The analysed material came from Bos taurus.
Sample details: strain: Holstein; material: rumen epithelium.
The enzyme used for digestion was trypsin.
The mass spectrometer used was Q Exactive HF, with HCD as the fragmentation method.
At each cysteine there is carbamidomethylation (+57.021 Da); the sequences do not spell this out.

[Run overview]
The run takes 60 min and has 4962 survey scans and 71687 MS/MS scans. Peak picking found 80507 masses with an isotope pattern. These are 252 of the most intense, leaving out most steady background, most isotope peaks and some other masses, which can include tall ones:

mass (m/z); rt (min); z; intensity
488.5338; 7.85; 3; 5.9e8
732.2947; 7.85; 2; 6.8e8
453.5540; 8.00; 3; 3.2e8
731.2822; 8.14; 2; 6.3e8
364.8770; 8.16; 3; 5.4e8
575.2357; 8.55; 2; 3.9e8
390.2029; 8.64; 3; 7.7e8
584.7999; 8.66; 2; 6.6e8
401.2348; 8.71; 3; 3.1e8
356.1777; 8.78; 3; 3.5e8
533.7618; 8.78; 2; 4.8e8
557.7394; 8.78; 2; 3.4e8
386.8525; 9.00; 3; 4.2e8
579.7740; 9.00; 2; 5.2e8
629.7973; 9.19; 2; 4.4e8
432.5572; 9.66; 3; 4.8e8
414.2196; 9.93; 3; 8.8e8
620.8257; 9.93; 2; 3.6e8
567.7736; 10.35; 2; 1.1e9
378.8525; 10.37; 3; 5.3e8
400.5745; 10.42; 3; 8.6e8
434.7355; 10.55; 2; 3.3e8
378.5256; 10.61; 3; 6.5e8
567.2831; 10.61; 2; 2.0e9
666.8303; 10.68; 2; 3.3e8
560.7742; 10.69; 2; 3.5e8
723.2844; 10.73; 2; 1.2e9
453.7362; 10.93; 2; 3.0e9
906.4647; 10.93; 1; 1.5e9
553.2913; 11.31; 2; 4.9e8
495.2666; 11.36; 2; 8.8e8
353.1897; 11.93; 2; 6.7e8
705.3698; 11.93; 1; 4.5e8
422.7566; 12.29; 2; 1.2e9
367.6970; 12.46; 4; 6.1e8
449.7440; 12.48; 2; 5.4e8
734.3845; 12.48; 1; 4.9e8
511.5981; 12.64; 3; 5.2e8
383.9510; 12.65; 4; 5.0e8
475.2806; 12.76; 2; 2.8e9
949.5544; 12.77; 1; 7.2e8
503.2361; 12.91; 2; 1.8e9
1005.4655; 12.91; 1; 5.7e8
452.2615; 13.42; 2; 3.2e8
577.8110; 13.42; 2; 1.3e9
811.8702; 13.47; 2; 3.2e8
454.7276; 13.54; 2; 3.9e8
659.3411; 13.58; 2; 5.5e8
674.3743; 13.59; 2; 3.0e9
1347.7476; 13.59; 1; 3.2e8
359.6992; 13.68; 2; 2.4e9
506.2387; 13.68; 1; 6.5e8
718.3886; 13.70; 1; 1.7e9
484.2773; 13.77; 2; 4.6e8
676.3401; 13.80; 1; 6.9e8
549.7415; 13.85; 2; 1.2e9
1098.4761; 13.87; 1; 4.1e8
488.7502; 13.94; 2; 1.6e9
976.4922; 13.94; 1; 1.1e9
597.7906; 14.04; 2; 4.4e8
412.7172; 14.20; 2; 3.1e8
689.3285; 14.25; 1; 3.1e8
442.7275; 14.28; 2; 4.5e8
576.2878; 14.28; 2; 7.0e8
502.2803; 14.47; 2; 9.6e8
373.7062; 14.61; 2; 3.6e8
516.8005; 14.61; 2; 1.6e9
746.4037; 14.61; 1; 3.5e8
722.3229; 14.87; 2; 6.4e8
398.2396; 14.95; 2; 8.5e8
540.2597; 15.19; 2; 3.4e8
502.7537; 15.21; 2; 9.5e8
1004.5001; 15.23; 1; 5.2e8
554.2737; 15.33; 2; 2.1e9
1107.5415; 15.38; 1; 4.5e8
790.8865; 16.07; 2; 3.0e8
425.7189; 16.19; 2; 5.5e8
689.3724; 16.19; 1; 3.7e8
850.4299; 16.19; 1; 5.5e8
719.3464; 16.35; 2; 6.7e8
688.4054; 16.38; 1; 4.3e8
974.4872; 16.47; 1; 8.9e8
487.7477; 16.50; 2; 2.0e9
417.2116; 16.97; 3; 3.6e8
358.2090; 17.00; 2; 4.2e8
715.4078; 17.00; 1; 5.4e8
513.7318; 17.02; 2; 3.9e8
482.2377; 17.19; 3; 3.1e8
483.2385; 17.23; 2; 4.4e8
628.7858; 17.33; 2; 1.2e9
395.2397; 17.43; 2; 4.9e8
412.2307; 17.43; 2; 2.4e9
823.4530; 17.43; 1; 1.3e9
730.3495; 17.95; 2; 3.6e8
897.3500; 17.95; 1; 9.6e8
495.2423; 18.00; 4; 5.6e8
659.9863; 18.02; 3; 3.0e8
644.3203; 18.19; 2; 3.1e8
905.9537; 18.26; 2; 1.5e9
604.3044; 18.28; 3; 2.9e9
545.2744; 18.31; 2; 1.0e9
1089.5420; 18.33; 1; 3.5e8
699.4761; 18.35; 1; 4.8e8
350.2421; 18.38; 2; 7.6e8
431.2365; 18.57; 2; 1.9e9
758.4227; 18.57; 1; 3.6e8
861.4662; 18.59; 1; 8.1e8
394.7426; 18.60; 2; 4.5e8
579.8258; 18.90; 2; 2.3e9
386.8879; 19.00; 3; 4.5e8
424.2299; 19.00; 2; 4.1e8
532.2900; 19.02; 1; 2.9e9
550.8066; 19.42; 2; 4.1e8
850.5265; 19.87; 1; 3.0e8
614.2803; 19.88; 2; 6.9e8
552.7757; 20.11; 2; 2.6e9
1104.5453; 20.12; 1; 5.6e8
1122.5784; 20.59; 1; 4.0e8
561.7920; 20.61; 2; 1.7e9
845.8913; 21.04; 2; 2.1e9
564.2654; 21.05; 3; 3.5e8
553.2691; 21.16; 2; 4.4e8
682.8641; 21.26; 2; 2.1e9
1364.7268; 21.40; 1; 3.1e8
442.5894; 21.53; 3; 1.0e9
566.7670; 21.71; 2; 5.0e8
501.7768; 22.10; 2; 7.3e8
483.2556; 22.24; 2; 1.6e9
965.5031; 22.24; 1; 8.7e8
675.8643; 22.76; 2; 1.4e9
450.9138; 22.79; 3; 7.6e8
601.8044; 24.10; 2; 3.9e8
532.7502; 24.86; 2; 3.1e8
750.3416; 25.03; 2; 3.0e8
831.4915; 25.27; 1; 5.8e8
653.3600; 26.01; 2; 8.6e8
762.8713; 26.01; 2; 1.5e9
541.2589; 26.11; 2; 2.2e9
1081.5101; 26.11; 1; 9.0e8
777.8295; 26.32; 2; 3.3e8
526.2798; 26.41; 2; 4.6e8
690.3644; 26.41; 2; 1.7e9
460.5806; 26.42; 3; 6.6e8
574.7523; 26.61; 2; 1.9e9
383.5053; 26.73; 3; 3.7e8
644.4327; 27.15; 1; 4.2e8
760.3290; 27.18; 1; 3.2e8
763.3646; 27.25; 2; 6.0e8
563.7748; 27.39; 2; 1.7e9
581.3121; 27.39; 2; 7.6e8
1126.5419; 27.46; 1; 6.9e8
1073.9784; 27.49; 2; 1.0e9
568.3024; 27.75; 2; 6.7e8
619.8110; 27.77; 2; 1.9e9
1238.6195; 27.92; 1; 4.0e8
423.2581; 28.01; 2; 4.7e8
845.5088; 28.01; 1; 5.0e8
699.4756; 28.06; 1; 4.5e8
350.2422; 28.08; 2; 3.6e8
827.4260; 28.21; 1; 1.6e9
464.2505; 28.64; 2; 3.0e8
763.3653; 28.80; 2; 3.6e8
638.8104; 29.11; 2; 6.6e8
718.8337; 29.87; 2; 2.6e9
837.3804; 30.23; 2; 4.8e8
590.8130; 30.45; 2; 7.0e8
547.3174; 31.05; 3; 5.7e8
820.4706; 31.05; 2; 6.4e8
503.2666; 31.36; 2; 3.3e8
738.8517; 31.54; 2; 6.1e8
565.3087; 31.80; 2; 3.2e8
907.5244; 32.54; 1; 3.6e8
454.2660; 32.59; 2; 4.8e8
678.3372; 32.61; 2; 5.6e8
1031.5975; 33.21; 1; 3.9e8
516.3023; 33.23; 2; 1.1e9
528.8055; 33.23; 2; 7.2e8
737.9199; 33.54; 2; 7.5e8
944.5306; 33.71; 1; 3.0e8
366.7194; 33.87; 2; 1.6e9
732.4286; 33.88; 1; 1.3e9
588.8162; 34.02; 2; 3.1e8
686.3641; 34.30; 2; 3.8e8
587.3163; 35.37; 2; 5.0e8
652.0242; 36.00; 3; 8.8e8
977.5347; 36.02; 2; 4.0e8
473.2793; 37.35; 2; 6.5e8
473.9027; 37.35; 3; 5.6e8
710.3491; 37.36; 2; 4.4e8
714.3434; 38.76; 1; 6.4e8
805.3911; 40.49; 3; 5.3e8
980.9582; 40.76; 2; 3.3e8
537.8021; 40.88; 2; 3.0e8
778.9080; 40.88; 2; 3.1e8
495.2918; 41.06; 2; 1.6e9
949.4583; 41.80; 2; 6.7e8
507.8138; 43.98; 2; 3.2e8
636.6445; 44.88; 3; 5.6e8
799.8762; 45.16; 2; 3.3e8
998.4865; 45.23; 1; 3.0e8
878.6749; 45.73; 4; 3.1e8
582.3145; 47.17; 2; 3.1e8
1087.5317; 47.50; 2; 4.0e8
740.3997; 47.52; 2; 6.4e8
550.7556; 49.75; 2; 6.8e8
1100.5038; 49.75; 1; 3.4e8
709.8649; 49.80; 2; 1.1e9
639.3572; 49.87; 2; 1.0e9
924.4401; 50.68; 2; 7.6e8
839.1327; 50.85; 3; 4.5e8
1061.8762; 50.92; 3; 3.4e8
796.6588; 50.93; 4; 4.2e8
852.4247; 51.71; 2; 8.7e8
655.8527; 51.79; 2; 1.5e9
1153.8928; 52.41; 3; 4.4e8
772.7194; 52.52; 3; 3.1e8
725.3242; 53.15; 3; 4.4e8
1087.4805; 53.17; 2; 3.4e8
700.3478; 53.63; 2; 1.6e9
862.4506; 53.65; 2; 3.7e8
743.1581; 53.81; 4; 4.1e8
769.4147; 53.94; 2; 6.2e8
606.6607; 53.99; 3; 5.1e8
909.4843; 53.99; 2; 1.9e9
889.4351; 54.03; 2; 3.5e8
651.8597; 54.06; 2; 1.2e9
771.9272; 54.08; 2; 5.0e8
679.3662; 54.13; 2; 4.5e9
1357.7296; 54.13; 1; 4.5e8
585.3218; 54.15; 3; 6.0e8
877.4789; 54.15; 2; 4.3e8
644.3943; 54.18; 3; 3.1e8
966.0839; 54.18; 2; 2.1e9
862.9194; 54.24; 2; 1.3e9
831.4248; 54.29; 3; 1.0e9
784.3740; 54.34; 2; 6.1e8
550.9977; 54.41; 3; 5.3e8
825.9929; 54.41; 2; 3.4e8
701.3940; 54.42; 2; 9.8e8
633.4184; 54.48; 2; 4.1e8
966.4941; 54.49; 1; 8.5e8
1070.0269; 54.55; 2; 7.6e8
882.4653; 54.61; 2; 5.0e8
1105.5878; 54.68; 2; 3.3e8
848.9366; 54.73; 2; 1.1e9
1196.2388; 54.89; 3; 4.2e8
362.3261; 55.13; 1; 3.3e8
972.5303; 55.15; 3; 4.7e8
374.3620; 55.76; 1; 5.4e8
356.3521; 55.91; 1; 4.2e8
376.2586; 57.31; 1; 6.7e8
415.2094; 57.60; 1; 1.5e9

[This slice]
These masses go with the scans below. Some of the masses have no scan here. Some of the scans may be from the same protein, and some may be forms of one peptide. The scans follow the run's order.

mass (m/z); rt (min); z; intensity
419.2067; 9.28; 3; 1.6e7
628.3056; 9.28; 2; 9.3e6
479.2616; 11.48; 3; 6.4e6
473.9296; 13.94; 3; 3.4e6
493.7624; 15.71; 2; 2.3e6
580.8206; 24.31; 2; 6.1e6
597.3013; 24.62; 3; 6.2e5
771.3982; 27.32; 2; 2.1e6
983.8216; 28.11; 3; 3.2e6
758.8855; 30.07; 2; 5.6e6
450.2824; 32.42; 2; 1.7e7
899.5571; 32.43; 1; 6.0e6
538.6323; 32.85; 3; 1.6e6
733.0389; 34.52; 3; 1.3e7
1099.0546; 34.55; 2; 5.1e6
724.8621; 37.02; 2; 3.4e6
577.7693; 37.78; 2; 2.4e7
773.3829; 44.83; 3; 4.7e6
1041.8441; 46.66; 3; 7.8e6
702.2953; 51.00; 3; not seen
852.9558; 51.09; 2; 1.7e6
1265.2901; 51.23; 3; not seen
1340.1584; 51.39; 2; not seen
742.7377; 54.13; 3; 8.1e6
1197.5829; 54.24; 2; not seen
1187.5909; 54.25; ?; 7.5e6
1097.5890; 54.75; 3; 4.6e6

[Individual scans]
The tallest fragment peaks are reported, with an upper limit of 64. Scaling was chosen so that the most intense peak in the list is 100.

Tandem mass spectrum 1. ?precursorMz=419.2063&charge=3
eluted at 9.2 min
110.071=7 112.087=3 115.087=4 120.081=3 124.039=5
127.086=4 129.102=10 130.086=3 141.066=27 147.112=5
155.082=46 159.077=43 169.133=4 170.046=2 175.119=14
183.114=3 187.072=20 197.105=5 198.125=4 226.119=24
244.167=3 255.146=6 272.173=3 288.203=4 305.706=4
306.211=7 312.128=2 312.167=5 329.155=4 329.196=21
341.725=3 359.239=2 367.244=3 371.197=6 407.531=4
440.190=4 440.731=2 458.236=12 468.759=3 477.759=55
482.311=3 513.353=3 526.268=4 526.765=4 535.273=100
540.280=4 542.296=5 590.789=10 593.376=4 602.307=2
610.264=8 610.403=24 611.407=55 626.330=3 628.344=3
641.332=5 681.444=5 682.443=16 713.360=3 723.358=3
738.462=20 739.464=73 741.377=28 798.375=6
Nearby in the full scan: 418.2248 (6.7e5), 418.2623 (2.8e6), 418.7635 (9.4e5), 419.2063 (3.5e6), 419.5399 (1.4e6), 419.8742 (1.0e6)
Leading candidate: GEDGRP[Oxidation]GLEGPR [high]
Annotated peaks: 112.087 = imm R-NH3; 127.086 = int(GP-CO); 155.082 = int(GP); 159.077 = a(2)+; 175.119 = y(1)+; 187.072 = b(2)+; 255.146 = y(2)-NH3+; 272.173 = y(2)+; 312.167 = y(3)-NH3+; 329.155 = int(DGR); 329.196 = y(3)+; 371.197 = y(7)++; 440.731 = y(8)-NH3++; 458.236 = y(4)+; 468.759 = y(9)-H2O++; 477.759 = y(9)++; 526.268 = y(10)-H2O++; 526.765 = y(10)-NH3++; 535.273 = y(10)++; 590.789 = y(11)-H2O++; 610.264 = b(6)-H2O+; 628.344 = y(6)+; 798.375 = b(8)+

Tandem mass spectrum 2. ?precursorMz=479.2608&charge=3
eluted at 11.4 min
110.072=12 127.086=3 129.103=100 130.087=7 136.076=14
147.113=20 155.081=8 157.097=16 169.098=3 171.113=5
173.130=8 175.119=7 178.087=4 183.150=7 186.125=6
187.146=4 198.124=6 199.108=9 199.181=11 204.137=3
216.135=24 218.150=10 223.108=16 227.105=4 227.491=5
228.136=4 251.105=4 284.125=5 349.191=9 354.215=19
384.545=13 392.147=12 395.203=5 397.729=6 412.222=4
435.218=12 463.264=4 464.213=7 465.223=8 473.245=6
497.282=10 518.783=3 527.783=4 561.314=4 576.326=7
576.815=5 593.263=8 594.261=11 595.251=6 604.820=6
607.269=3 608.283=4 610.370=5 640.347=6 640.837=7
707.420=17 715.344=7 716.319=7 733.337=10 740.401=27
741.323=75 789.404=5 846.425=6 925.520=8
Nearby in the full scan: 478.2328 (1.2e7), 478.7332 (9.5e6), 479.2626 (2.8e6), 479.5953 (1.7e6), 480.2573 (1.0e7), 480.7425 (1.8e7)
Leading candidate: GVAGPEGKPGLQGP[Oxidation]R [low]; or GVAGPEGKP[Oxidation]GLQGPR [very low]
Localization is not certain.
Annotated peaks (first sequence): 129.103 = a(2)+; 136.076 = y(2)-NH3++; 157.097 = b(2)+; 175.119 = y(1)+; 228.136 = b(3)+; 284.125 = int(GPE); 412.222 = int(PEGK); 463.264 = y(9)++; 473.245 = y(4)+; 518.783 = y(10)-H2O++; 527.783 = y(10)++; 604.820 = y(12)++; 640.347 = y(13)++; 740.401 = y(7)+; 925.520 = y(9)+

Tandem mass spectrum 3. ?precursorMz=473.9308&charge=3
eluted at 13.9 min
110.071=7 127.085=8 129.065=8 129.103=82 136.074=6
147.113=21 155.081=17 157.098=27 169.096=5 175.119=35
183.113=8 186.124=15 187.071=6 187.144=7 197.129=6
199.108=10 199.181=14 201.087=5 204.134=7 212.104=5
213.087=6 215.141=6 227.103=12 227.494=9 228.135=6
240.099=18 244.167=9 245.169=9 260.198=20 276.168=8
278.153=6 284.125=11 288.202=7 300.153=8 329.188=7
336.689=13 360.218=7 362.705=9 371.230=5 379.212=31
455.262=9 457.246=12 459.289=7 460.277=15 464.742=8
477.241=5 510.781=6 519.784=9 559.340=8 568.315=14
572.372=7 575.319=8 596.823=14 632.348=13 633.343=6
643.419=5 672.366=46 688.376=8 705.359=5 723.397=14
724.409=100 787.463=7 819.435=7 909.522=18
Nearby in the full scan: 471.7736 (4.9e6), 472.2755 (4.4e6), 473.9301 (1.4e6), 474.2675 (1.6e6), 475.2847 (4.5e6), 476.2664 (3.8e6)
Leading candidate: GVAGPEGKPGLQGPR [very high]
Annotated peaks: 127.085 = int(GP-CO); 129.065 = int(AG); 129.103 = a(2)+; 155.081 = int(GP); 157.098 = b(2)+; 175.119 = y(1)+; 186.124 = int(GK); 187.071 = int(EG); 199.108 = int(PE-CO); 227.103 = int(PE); 228.135 = b(3)+; 284.125 = int(GPE); 329.188 = y(3)+; 362.705 = y(7)++; 455.262 = y(9)++; 457.246 = y(4)+; 510.781 = y(10)-H2O++; 519.784 = y(10)++; 568.315 = y(11)++; 596.823 = y(12)++; 632.348 = y(13)++; 724.409 = y(7)+; 909.522 = y(9)+

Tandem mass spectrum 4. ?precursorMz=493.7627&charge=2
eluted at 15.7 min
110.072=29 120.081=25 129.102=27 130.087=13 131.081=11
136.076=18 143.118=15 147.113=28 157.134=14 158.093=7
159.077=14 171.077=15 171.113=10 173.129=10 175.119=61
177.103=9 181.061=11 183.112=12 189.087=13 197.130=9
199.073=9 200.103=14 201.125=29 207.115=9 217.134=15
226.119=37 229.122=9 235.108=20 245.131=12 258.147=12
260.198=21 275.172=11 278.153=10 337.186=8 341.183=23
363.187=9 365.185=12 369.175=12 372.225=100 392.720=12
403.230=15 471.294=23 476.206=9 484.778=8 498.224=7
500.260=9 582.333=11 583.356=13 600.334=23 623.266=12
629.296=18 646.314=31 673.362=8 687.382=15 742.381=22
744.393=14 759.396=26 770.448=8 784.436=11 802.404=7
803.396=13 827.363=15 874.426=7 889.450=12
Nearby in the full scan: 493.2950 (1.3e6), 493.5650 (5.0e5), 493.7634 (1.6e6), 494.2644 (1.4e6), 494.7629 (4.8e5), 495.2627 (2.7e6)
Leading candidate: ESGLEVPQK [very high]
Annotated peaks: 129.102 = y(1)-H2O+; 130.087 = y(1)-NH3+; 147.113 = y(1)+; 189.087 = a(2)+; 199.073 = b(2)-H2O+; 258.147 = y(2)-NH3+; 275.172 = y(2)+; 369.175 = b(4)-H2O+; 372.225 = y(3)+; 471.294 = y(4)+; 498.224 = b(5)-H2O+; 600.334 = y(5)+; 770.448 = y(7)+

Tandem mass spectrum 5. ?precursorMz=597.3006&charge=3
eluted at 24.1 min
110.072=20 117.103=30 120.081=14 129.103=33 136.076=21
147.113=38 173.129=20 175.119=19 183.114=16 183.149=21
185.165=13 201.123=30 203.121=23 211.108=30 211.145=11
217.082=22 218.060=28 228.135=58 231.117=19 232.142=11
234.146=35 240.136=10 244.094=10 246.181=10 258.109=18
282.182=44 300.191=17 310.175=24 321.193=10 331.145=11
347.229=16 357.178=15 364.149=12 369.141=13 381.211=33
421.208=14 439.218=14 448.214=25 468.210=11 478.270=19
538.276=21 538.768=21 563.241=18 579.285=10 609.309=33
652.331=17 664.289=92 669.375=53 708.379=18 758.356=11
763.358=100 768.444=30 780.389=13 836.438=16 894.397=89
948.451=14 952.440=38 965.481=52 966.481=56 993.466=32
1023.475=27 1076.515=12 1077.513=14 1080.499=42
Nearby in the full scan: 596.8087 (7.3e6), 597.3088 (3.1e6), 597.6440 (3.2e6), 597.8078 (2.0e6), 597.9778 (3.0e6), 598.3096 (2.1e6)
Leading candidate: GPPGESVVGAPGAPGTPGER picked at isotope +1 [very low]
Annotated peaks: 175.119 = y(1)+; 357.178 = y(7)++; 421.208 = y(9)++; 780.389 = b(9)+

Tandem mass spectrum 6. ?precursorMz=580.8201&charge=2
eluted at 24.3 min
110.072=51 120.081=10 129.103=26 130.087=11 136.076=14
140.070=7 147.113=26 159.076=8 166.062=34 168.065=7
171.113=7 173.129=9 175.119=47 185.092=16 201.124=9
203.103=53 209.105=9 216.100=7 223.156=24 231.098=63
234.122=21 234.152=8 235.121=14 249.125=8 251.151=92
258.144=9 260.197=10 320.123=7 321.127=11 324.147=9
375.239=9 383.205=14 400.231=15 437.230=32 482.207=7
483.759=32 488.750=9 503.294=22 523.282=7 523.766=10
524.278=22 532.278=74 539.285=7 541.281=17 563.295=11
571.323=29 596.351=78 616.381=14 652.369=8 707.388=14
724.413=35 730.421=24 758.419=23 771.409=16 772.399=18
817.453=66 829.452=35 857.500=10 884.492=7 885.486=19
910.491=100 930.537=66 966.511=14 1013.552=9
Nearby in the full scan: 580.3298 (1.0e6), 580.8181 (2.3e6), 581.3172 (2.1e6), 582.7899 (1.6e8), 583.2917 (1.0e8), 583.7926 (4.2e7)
Leading candidate: LHWQPVPGAR [very high]
Annotated peaks: 110.072 = imm H; 175.119 = y(1)+; 223.156 = a(2)+; 251.151 = b(2)+; 383.205 = y(4)-NH3+; 400.231 = y(4)+; 437.230 = b(3)+; 524.278 = y(9)++; 596.351 = y(6)+; 707.388 = y(7)-NH3+; 724.413 = y(7)+; 910.491 = y(8)+

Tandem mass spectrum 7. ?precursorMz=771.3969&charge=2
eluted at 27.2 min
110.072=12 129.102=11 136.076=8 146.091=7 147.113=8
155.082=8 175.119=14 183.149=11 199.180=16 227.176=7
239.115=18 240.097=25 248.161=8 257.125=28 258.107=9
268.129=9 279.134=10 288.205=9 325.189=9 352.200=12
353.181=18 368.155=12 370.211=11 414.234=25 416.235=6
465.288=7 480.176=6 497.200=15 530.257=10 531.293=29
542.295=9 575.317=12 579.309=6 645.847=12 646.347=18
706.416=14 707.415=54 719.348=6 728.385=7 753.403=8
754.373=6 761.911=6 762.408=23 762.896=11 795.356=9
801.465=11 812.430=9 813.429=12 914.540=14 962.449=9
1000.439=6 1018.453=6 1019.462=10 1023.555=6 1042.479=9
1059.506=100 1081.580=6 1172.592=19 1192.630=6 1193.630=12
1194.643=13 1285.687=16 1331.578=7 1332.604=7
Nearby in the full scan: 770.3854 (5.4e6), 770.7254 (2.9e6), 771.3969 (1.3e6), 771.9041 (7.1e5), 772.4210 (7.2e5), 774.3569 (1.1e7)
Leading candidate: QQILPGNTDSAEIR [very high]
Annotated peaks: 155.082 = int(PG); 175.119 = y(1)+; 199.180 = int(IL-CO); 227.176 = int(IL); 239.115 = b(2)-H2O+; 240.097 = b(2)-NH3+; 257.125 = b(2)+; 288.205 = y(2)+; 352.200 = b(3)-H2O+; 353.181 = b(3)-NH3+; 370.211 = b(3)+; 465.288 = b(4)-H2O+; 530.257 = y(10)++; 575.317 = y(5)+; 762.896 = parent-NH3++; 962.449 = y(9)+; 1042.479 = y(10)-NH3+; 1059.506 = y(10)+; 1172.592 = y(11)+; 1285.687 = y(12)+

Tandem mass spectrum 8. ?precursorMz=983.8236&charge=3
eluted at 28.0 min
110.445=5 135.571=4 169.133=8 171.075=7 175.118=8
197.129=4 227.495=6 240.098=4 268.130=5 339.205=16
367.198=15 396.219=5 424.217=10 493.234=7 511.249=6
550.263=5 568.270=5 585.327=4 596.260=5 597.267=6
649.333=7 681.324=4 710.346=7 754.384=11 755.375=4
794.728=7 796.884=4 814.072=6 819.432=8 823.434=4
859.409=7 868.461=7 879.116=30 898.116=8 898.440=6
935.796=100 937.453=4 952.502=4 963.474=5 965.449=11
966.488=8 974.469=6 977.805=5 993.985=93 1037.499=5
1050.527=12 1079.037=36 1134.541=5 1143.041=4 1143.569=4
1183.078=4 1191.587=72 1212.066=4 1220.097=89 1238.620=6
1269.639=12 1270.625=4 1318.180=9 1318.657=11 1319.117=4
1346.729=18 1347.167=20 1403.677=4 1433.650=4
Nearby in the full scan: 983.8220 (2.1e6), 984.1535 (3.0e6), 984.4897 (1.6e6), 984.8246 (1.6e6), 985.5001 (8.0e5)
Leading candidate: GSP[Oxidation]GPVGPQGLP[Oxidation]GVAGRP[Oxidation]GPEGPEGPP[Oxidation]GPTGR [very low]
Annotated peaks: 169.133 = int(PV-CO); 171.075 = int(P[Oxidation]G); 175.118 = y(1)+; 197.129 = int(PV); 240.098 = b(3)-H2O+; 268.130 = int(P[Oxidation]GP); 367.198 = int(P[Oxidation]GPV); 396.219 = int(PQGL); 424.217 = int(P[Oxidation]GPVG); 493.234 = b(6)-H2O+; 511.249 = b(6)+; 550.263 = b(7)-H2O+; 568.270 = b(7)+; 754.384 = y(8)+; 859.409 = y(18)++; 898.116 = y(29)+++; 935.796 = y(30)+++; 937.453 = y(20)++; 963.474 = b(11)+; 977.805 = parent-H2O+++; 993.985 = y(21)++; 1037.499 = y(11)+; 1050.527 = y(22)++; 1079.037 = y(23)++; 1134.541 = y(24)-NH3++; 1183.078 = y(25)-NH3++; 1191.587 = y(25)++; 1220.097 = y(26)++; 1269.639 = y(27)++; 1318.180 = y(28)++; 1433.650 = y(15)+

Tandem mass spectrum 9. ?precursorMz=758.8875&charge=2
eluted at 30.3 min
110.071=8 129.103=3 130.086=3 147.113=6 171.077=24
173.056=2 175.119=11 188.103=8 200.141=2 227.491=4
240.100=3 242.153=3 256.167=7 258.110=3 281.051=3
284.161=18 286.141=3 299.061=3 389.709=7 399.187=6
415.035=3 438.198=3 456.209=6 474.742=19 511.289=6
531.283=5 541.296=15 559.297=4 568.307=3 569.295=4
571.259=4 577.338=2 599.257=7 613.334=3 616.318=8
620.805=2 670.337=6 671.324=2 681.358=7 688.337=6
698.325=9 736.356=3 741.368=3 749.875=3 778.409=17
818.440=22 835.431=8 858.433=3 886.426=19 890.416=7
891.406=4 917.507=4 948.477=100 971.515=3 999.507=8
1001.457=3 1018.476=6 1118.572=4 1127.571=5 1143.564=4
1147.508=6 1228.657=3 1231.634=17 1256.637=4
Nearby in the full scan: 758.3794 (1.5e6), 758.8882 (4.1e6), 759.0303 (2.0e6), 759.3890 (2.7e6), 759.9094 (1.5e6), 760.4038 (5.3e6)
Leading candidate: DGLP[Oxidation]GLP[Oxidation]GPP[Oxidation]GPP[Oxidation]GPK [low]; or DGLP[Oxidation]GLP[Oxidation]GPP[Oxidation]GPPGP[Oxidation]K [very low]
Localization is not certain.
Annotated peaks (first sequence): 129.103 = y(1)-H2O+; 130.086 = y(1)-NH3+; 147.113 = y(1)+; 171.077 = int(P[Oxidation]G); 173.056 = b(2)+; 284.161 = y(3)-NH3+; 286.141 = b(3)+; 389.709 = y(8)++; 399.187 = b(4)+; 438.198 = b(5)-H2O+; 456.209 = b(5)+; 474.742 = y(10)++; 511.289 = y(5)+; 531.283 = y(11)++; 541.296 = a(6)+; 568.307 = y(6)+; 569.295 = b(6)+; 616.318 = y(13)++; 681.358 = y(7)+; 749.875 = parent-H2O++; 778.409 = y(8)+; 835.431 = y(9)+; 948.477 = y(10)+; 1118.572 = y(12)+; 1231.634 = y(13)+

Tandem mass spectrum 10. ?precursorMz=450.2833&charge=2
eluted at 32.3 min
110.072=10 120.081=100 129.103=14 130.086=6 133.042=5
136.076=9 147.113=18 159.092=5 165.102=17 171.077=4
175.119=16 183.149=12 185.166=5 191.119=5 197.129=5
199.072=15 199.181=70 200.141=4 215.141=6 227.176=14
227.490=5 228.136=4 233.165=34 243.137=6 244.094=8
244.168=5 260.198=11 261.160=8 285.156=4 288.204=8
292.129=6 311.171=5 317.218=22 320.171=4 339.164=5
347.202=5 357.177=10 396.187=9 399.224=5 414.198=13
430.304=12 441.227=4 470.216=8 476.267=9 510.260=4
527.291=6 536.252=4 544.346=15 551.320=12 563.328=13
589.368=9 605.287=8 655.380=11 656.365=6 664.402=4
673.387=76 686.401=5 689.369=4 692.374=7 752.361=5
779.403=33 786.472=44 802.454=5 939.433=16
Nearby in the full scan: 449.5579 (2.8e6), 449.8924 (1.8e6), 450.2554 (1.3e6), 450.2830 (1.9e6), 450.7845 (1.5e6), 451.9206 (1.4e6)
Leading candidate: LLENIGIK [very high]
Annotated peaks: 129.103 = y(1)-H2O+; 130.086 = y(1)-NH3+; 147.113 = y(1)+; 199.181 = a(2)+; 227.176 = b(2)+; 260.198 = y(2)+; 285.156 = int(NIG); 317.218 = y(3)+; 339.164 = int(LEN-H2O); 357.177 = int(LEN); 414.198 = int(ENIG); 430.304 = y(4)+; 544.346 = y(5)+; 655.380 = y(6)-H2O+; 656.365 = y(6)-NH3+; 673.387 = y(6)+; 786.472 = y(7)+

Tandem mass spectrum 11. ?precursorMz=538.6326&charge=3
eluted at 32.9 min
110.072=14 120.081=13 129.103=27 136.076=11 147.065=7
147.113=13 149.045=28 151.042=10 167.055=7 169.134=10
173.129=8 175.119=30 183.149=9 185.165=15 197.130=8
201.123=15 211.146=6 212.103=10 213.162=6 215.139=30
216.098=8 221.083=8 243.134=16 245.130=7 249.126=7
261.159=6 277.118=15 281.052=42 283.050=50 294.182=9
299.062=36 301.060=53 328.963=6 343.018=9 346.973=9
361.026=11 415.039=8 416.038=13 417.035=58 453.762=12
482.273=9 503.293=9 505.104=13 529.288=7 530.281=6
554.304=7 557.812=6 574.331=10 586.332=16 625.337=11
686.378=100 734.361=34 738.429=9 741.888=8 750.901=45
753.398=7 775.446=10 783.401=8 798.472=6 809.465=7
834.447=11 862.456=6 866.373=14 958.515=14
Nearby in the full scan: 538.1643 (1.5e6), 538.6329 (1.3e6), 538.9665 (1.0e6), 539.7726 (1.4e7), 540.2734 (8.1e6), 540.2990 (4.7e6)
Leading candidate: LEGSIRPGMVAGLASR [low]
Annotated peaks: 175.119 = y(1)+; 215.139 = a(2)+; 243.134 = b(2)+; 503.293 = y(5)+; 557.812 = y(11)++; 574.331 = y(6)+; 686.378 = y(14)++; 741.888 = y(15)-H2O++; 750.901 = y(15)++; 958.515 = y(10)+

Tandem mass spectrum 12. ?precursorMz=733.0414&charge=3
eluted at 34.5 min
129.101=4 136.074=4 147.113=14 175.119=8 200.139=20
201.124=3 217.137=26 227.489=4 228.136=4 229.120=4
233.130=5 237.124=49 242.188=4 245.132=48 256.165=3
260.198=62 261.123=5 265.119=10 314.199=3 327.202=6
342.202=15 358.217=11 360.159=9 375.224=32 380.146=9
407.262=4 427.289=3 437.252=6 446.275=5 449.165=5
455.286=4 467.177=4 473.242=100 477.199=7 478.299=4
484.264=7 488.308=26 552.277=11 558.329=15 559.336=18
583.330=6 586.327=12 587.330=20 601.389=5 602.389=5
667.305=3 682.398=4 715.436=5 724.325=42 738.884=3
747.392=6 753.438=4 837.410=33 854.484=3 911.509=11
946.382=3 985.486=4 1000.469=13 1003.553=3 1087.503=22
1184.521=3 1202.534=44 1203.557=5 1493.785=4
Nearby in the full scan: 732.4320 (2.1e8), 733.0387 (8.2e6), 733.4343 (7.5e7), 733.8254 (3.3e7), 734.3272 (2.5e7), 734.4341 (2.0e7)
Leading candidate: NIPYTDPSGNNLGTAVVTAHR [high]
Annotated peaks: 136.074 = imm Y; 175.119 = y(1)+; 200.139 = a(2)+; 228.136 = b(2)+; 484.264 = y(4)+; 583.330 = y(5)+; 682.398 = y(6)+; 738.884 = y(15)-NH3++; 747.392 = y(15)++; 753.438 = y(7)+; 854.484 = y(8)+; 911.509 = y(9)+; 985.486 = y(19)++; 1493.785 = y(15)+

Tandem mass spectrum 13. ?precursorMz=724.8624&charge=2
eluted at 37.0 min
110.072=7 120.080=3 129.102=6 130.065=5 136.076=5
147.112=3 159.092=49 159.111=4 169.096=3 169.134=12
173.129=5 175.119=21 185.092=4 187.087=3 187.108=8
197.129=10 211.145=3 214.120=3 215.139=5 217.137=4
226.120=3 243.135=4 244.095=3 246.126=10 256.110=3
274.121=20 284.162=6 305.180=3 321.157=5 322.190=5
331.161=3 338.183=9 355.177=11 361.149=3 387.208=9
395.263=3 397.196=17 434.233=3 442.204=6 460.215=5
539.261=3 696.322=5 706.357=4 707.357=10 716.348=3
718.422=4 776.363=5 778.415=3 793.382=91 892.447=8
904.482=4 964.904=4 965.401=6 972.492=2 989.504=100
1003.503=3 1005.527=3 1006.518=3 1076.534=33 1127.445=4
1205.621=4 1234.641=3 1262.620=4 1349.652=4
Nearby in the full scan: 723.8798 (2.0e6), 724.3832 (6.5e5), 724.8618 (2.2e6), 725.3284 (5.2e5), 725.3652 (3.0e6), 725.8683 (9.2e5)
Leading candidate: VSWSPVPGATEYR [very high]
Annotated peaks: 136.076 = imm Y; 159.092 = imm W; 159.111 = a(2)+; 169.096 = b(2)-H2O+; 169.134 = int(PV-CO); 175.119 = y(1)+; 185.092 = int(SP); 187.108 = b(2)+; 197.129 = int(PV); 226.120 = int(PGA); 256.110 = int(SW-H2O); 274.121 = int(SW); 284.162 = int(SPV); 321.157 = y(2)-NH3+; 338.183 = y(2)+; 355.177 = b(3)-H2O+; 361.149 = int(SWS); 397.196 = y(7)++; 442.204 = b(4)-H2O+; 460.215 = b(4)+; 539.261 = b(5)-H2O+; 696.322 = y(6)+; 716.348 = parent-NH3++; 776.363 = y(7)-NH3+; 793.382 = y(7)+; 892.447 = y(8)+; 972.492 = y(9)-NH3+; 989.504 = y(9)+; 1076.534 = y(10)+; 1262.620 = y(11)+; 1349.652 = y(12)+

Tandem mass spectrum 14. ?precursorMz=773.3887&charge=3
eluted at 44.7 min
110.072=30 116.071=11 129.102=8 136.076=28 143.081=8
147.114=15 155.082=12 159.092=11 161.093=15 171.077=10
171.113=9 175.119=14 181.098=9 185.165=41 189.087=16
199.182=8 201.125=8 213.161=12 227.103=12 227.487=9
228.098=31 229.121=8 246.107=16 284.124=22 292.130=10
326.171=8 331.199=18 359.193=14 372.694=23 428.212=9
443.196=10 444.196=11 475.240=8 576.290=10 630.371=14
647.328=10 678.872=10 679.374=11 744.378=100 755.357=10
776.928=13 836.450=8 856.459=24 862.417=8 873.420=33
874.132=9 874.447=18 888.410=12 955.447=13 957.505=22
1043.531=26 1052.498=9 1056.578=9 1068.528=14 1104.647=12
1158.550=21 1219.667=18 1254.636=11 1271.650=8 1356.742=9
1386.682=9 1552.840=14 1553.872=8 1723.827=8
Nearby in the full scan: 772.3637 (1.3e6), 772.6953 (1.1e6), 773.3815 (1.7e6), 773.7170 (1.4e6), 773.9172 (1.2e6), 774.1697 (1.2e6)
Leading candidate: VLGPEVSSYDLDGLEPATHYR [high]
Annotated peaks: 110.072 = imm H; 136.076 = imm Y; 155.082 = int(GP); 171.113 = int(LG); 175.119 = y(1)+; 185.165 = a(2)+; 201.125 = int(EV-CO); 213.161 = b(2)+; 227.103 = int(PE); 229.121 = int(EV); 284.124 = int(GPE); 326.171 = int(PEV); 372.694 = y(6)++; 428.212 = y(7)-H2O++; 475.240 = y(3)+; 576.290 = y(4)+; 647.328 = y(5)+; 744.378 = y(6)+; 862.417 = y(15)++; 873.420 = y(7)+; 1043.531 = y(9)+; 1158.550 = y(10)+; 1254.636 = y(11)-NH3+; 1271.650 = y(11)+; 1386.682 = y(12)+; 1723.827 = y(15)+
Another precursor seems to contribute: STGLILDSGATHTTAIPVHDGYVLQQGIVK, charge 4, m/z 773.67; its peaks: 147.114 = y(1)+; 189.087 = b(2)+; 246.107 = b(3)+; 359.193 = b(4)+; 1104.647 = y(10)+; 1219.667 = y(11)+

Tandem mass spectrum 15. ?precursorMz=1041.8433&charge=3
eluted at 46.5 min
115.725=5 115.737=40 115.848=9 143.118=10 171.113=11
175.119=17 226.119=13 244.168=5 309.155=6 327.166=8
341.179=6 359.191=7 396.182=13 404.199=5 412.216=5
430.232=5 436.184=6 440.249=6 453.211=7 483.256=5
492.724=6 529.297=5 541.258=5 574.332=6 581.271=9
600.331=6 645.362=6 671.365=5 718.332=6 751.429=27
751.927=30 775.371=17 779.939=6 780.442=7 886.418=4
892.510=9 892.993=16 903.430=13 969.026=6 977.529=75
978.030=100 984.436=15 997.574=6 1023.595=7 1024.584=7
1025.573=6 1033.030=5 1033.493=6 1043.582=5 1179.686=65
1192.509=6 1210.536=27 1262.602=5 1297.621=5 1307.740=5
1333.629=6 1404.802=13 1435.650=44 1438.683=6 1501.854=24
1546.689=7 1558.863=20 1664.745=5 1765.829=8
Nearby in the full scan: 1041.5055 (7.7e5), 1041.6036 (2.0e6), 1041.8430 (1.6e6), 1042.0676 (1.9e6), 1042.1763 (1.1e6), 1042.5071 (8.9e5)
Leading candidate: AVSSLAAALCQTALTTQPQPEPCSVHCPK picked at isotope +1 [high]; or AVSSLAAALCQ[Deamidated]TALTTQPQPEPCSVHCPK [very low]
Either deamidation, or the instrument picked a heavier isotope.
Annotated peaks (first sequence): 143.118 = a(2)+; 171.113 = b(2)+; 244.168 = y(2)+; 327.166 = b(4)-H2O+; 359.191 = int(SSLA); 404.199 = y(3)+; 440.249 = b(5)-H2O+; 492.724 = y(8)++; 529.297 = b(6)+; 541.258 = y(4)+; 600.331 = b(7)+; 671.365 = b(8)+; 718.332 = y(12)++; 984.436 = y(8)+; 1192.509 = y(10)-H2O+; 1210.536 = y(10)+; 1297.621 = y(23)++; 1435.650 = y(12)+; 1546.689 = y(13)-NH3+; 1664.745 = y(14)+; 1765.829 = y(15)+

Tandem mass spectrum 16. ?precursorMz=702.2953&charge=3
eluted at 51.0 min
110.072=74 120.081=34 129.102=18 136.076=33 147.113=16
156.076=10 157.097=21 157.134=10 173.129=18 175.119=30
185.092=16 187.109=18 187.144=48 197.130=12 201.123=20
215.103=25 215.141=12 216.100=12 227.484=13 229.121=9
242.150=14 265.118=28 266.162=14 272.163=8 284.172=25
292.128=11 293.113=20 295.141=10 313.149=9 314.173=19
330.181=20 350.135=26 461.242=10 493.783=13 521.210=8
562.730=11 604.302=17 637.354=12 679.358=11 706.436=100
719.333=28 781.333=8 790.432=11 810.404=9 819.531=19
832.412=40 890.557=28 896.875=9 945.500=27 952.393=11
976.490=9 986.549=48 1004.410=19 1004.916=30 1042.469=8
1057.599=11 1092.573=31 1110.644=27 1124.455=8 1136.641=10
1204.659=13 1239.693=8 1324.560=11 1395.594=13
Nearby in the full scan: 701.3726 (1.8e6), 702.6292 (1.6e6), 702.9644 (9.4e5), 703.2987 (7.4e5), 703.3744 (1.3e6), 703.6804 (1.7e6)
Leading candidate: PSQMEHAMETMMFTFHK, carrying a sodium ion in place of a proton (+21.982 Da) at an undetermined site [high]
Annotated peaks: 110.072 = imm H; 120.081 = imm F; 129.102 = y(1)-H2O+; 147.113 = y(1)+; 157.097 = a(2)+; 185.092 = b(2)+; 266.162 = y(2)-H2O+; 284.172 = y(2)+; 295.141 = b(3)-H2O+; 313.149 = b(3)+; 679.358 = y(5)+; 781.333 = b(7)+; 810.404 = y(6)+; 896.875 = y(14)++; 952.393 = y(15)-NH3++; 1004.410 = y(16)++; 1004.916 = y(16)++ isotope; 1042.469 = y(8)+; 1324.560 = y(10)+; 1395.594 = y(11)+

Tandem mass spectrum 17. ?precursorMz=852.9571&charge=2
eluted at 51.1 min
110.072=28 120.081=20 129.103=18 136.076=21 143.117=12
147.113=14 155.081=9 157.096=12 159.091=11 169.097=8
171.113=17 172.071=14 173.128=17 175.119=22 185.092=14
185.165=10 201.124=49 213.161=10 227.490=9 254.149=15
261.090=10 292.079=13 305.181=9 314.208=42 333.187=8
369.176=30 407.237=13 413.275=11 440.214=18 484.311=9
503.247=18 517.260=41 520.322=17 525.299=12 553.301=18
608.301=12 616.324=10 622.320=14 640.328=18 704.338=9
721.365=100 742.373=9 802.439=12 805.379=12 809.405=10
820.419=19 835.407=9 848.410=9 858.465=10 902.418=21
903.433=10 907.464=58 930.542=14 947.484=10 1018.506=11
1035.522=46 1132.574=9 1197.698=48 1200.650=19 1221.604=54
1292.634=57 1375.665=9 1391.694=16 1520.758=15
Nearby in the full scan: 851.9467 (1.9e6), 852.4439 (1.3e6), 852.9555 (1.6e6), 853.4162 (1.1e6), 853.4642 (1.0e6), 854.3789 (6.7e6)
Leading candidate: SLLVAWQSVPGATGYR [very high]
Annotated peaks: 136.076 = imm Y; 143.117 = int(VA-CO); 155.081 = int(PG); 159.091 = imm W; 171.113 = int(VA); 173.128 = a(2)+; 175.119 = y(1)+; 185.165 = int(LV-CO); 201.124 = b(2)+; 213.161 = int(LV); 254.149 = int(VPG); 314.208 = b(3)+; 413.275 = b(4)+; 484.311 = b(5)+; 704.338 = y(7)-NH3+; 721.365 = y(7)+; 820.419 = y(8)+; 907.464 = y(9)+; 1018.506 = y(10)-NH3+; 1035.522 = y(10)+; 1221.604 = y(11)+; 1292.634 = y(12)+; 1391.694 = y(13)+

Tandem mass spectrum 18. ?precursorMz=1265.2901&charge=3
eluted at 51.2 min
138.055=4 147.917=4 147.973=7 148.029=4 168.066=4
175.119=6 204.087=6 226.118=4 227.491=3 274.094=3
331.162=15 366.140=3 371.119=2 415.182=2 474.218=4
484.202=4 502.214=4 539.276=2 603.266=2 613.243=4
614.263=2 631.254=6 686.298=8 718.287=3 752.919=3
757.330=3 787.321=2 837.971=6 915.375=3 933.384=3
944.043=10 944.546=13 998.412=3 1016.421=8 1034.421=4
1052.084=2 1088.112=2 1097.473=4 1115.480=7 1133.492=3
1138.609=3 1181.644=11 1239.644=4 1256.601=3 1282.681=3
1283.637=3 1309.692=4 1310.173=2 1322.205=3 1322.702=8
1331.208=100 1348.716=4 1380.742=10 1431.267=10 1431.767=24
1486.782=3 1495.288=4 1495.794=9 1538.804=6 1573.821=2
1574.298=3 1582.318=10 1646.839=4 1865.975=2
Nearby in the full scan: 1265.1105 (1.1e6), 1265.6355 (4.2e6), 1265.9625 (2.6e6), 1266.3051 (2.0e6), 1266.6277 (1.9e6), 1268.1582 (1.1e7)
Leading candidate: TDN[Deamidated]GLESSQTVPSDSTATDIVGLRPGTSYQVAVSALR [moderate]
Annotated peaks: 175.119 = y(1)+; 371.119 = b(4)-H2O+; 415.182 = int(N[Deamidated]GLE); 474.218 = a(5)+; 484.202 = b(5)-H2O+; 502.214 = b(5)+; 603.266 = a(6)+; 613.243 = b(6)-H2O+; 631.254 = b(6)+; 718.287 = b(7)+; 752.919 = y(14)++; 787.321 = b(8)-H2O+; 837.971 = y(16)++; 915.375 = b(9)-H2O+; 933.384 = b(9)+; 944.043 = y(18)++; 944.546 = y(18)++ isotope; 1016.421 = b(10)-H2O+; 1034.421 = b(10)+; 1052.084 = y(20)++; 1115.480 = b(11)-H2O+; 1133.492 = b(11)+; 1181.644 = y(23)++; 1282.681 = y(25)++; 1322.205 = y(26)-H2O++; 1322.702 = y(26)-NH3++; 1331.208 = y(26)++; 1348.716 = y(13)+; 1380.742 = y(27)++; 1431.267 = y(28)++; 1431.767 = y(28)++ isotope; 1486.782 = y(29)-NH3++; 1495.288 = y(29)++; 1495.794 = y(29)++ isotope; 1538.804 = y(30)++; 1573.821 = y(31)-NH3++; 1582.318 = y(31)++; 1646.839 = y(32)++

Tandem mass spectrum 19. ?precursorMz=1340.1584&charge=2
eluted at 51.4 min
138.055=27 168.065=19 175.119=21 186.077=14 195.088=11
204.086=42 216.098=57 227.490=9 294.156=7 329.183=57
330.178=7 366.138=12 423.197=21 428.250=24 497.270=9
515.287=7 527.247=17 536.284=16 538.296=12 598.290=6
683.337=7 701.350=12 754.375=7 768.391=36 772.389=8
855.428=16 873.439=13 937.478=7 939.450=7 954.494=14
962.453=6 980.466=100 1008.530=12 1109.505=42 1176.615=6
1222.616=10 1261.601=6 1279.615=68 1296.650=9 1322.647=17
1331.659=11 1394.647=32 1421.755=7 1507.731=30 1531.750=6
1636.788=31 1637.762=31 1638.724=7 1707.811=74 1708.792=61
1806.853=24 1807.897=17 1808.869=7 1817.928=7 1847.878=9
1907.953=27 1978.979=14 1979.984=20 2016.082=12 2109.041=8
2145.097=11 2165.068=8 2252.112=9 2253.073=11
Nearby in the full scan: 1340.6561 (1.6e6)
Leading candidate: SQLVSGEATVAELDGLEPDTEYTVR [very high]
Annotated peaks: 175.119 = y(1)+; 216.098 = b(2)+; 329.183 = b(3)+; 428.250 = b(4)+; 497.270 = b(5)-H2O+; 515.287 = b(5)+; 538.296 = y(4)+; 683.337 = b(7)-H2O+; 701.350 = b(7)+; 754.375 = y(13)++; 768.391 = y(6)+; 772.389 = b(8)+; 855.428 = b(9)-H2O+; 873.439 = b(9)+; 954.494 = b(10)-H2O+; 962.453 = y(8)-H2O+; 980.466 = y(8)+; 1109.505 = y(9)+; 1222.616 = y(10)+; 1261.601 = y(11)-H2O+; 1279.615 = y(11)+; 1296.650 = y(24)++; 1331.659 = parent-NH3++; 1394.647 = y(12)+; 1507.731 = y(13)+; 1636.788 = y(14)+; 1707.811 = y(15)+; 1806.853 = y(16)+; 1907.953 = y(17)+; 1978.979 = y(18)+; 1979.984 = y(18)+ isotope; 2165.068 = y(20)+

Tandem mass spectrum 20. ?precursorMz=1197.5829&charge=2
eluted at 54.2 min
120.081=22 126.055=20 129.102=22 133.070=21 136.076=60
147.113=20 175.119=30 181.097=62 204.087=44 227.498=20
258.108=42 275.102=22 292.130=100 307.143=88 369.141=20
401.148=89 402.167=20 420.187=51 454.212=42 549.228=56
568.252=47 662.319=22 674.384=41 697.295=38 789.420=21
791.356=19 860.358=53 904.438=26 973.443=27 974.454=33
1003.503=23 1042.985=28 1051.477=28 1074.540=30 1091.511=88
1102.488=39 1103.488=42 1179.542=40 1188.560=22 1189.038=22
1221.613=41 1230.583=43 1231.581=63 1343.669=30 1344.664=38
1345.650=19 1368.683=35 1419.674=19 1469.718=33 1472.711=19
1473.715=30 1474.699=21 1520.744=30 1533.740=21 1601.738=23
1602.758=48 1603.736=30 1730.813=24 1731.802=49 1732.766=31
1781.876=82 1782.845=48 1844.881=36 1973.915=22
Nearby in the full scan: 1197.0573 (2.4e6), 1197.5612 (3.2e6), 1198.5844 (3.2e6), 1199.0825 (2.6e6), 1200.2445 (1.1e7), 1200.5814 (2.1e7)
Leading candidate: LVPGMDPSQTFFAVDDGLSLER [very high]
Annotated peaks: 120.081 = imm F; 175.119 = y(1)+; 401.148 = int(PGMD); 674.384 = y(6)+; 904.438 = y(8)+; 1003.503 = y(9)+; 1042.985 = y(19)++; 1074.540 = y(10)+; 1091.511 = y(20)++; 1221.613 = y(11)+; 1368.683 = y(12)+; 1469.718 = y(13)+; 1473.715 = b(14)-NH3+; 1781.876 = y(16)+

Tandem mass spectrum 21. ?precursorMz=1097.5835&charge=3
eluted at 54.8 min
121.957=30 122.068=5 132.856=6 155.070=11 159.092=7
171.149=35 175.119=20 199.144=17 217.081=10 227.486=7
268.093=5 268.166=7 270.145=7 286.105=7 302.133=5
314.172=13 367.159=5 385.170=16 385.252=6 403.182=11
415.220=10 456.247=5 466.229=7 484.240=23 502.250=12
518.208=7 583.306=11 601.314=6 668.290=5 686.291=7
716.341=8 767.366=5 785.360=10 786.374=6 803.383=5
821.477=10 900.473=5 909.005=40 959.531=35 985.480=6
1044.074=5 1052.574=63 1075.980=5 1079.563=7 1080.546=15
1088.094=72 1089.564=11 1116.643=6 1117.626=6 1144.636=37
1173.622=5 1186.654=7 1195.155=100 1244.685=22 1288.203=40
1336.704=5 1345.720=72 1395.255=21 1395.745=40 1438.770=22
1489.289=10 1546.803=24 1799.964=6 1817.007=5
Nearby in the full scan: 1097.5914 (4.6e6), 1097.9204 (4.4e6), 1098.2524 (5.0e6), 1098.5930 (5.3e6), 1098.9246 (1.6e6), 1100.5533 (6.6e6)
Leading candidate: VVDTSVDSVTLAWTPVSGVSSYILSWRPLR [very high]
Annotated peaks: 159.092 = imm W; 171.149 = a(2)+; 175.119 = y(1)+; 199.144 = b(2)+; 217.081 = int(DT); 302.133 = int(SVD); 314.172 = b(3)+; 385.252 = y(3)+; 403.182 = int(VDTS); 415.220 = b(4)+; 484.240 = b(5)-H2O+; 502.250 = b(5)+; 583.306 = b(6)-H2O+; 601.314 = b(6)+; 716.341 = b(7)+; 785.360 = b(8)-H2O+; 803.383 = b(8)+; 909.005 = y(16)++; 959.531 = y(17)++; 985.480 = b(10)-H2O+; 1052.574 = y(18)++; 1079.563 = y(19)-NH3++; 1088.094 = y(19)++; 1144.636 = y(20)++; 1195.155 = y(21)++; 1244.685 = y(22)++; 1288.203 = y(23)++; 1336.704 = y(24)-H2O++; 1345.720 = y(24)++; 1395.255 = y(25)++; 1395.745 = y(25)++ isotope; 1438.770 = y(26)++; 1489.289 = y(27)++; 1546.803 = y(28)++; 1799.964 = y(16)-NH3+; 1817.007 = y(16)+

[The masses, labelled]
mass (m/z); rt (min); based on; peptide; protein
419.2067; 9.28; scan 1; GEDGRP[Oxidation]GLEGPR; COL7A1
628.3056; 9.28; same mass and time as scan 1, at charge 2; GEDGRP[Oxidation]GLEGPR; COL7A1
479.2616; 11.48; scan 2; GVAGPEGKPGLQGP[Oxidation]R (only a guess); COL7A1, if the peptide is right
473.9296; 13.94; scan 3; GVAGPEGKPGLQGPR; COL7A1
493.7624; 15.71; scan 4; ESGLEVPQK; COL7A1
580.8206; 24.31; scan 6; LHWQPVPGAR; COL7A1
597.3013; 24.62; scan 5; GPPGESVVGAPGAPGTPGER picked at isotope +1 (only a guess); COL7A1, if the peptide is right
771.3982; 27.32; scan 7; QQILPGNTDSAEIR; COL7A1
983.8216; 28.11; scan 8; GSP[Oxidation]GPVGPQGLP[Oxidation]GVAGRP[Oxidation]GPEGPEGPP[Oxidation]GPTGR (only a guess); COL7A1, if the peptide is right
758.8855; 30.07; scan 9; DGLP[Oxidation]GLP[Oxidation]GPP[Oxidation]GPP[Oxidation]GPK (uncertain); COL7A1, if the peptide is right
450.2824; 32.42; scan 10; LLENIGIK; COL7A1
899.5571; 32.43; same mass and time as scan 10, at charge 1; LLENIGIK; COL7A1
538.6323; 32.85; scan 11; LEGSIRPGMVAGLASR (only a guess); -
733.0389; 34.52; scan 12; NIPYTDPSGNNLGTAVVTAHR; COL7A1
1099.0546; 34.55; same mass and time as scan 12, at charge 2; NIPYTDPSGNNLGTAVVTAHR; COL7A1
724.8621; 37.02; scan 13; VSWSPVPGATEYR; COL7A1
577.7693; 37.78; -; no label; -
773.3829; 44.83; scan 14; VLGPEVSSYDLDGLEPATHYR; COL7A1
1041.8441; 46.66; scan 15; AVSSLAAALCQTALTTQPQPEPCSVHCPK picked at isotope +1; COL7A1
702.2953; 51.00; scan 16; PSQMEHAMETMMFTFHK with a sodium ion in place of a proton (+21.982 Da); the site is not settled; S100A10
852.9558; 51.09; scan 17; SLLVAWQSVPGATGYR; COL7A1
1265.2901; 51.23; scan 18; TDN[Deamidated]GLESSQTVPSDSTATDIVGLRPGTSYQVAVSALR (uncertain); COL7A1, if the peptide is right
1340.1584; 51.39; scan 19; SQLVSGEATVAELDGLEPDTEYTVR; COL7A1
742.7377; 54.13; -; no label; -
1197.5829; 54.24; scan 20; LVPGMDPSQTFFAVDDGLSLER; COL7A1
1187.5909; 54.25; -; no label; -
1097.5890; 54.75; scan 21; VVDTSVDSVTLAWTPVSGVSSYILSWRPLR; COL7A1

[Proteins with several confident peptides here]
- Scans 1, 3, 4, 6, 7, 10, 12, 13, 14, 15, 17, 19, 20 and 21: 14 peptides of Collagen alpha-1(VII) chain (COL7A1, A0AAA9TK71). These scans cover residues 341-356, 450-458, 523-535, 725-749, 816-829, 882-891, 908-928, 961-990, 1120-1140, 1200-1250, 1935-1942, 2146-2160 and 2468-2479 of its 2930 residues. Scans 2, 5, 8, 9 and 18 may belong here too.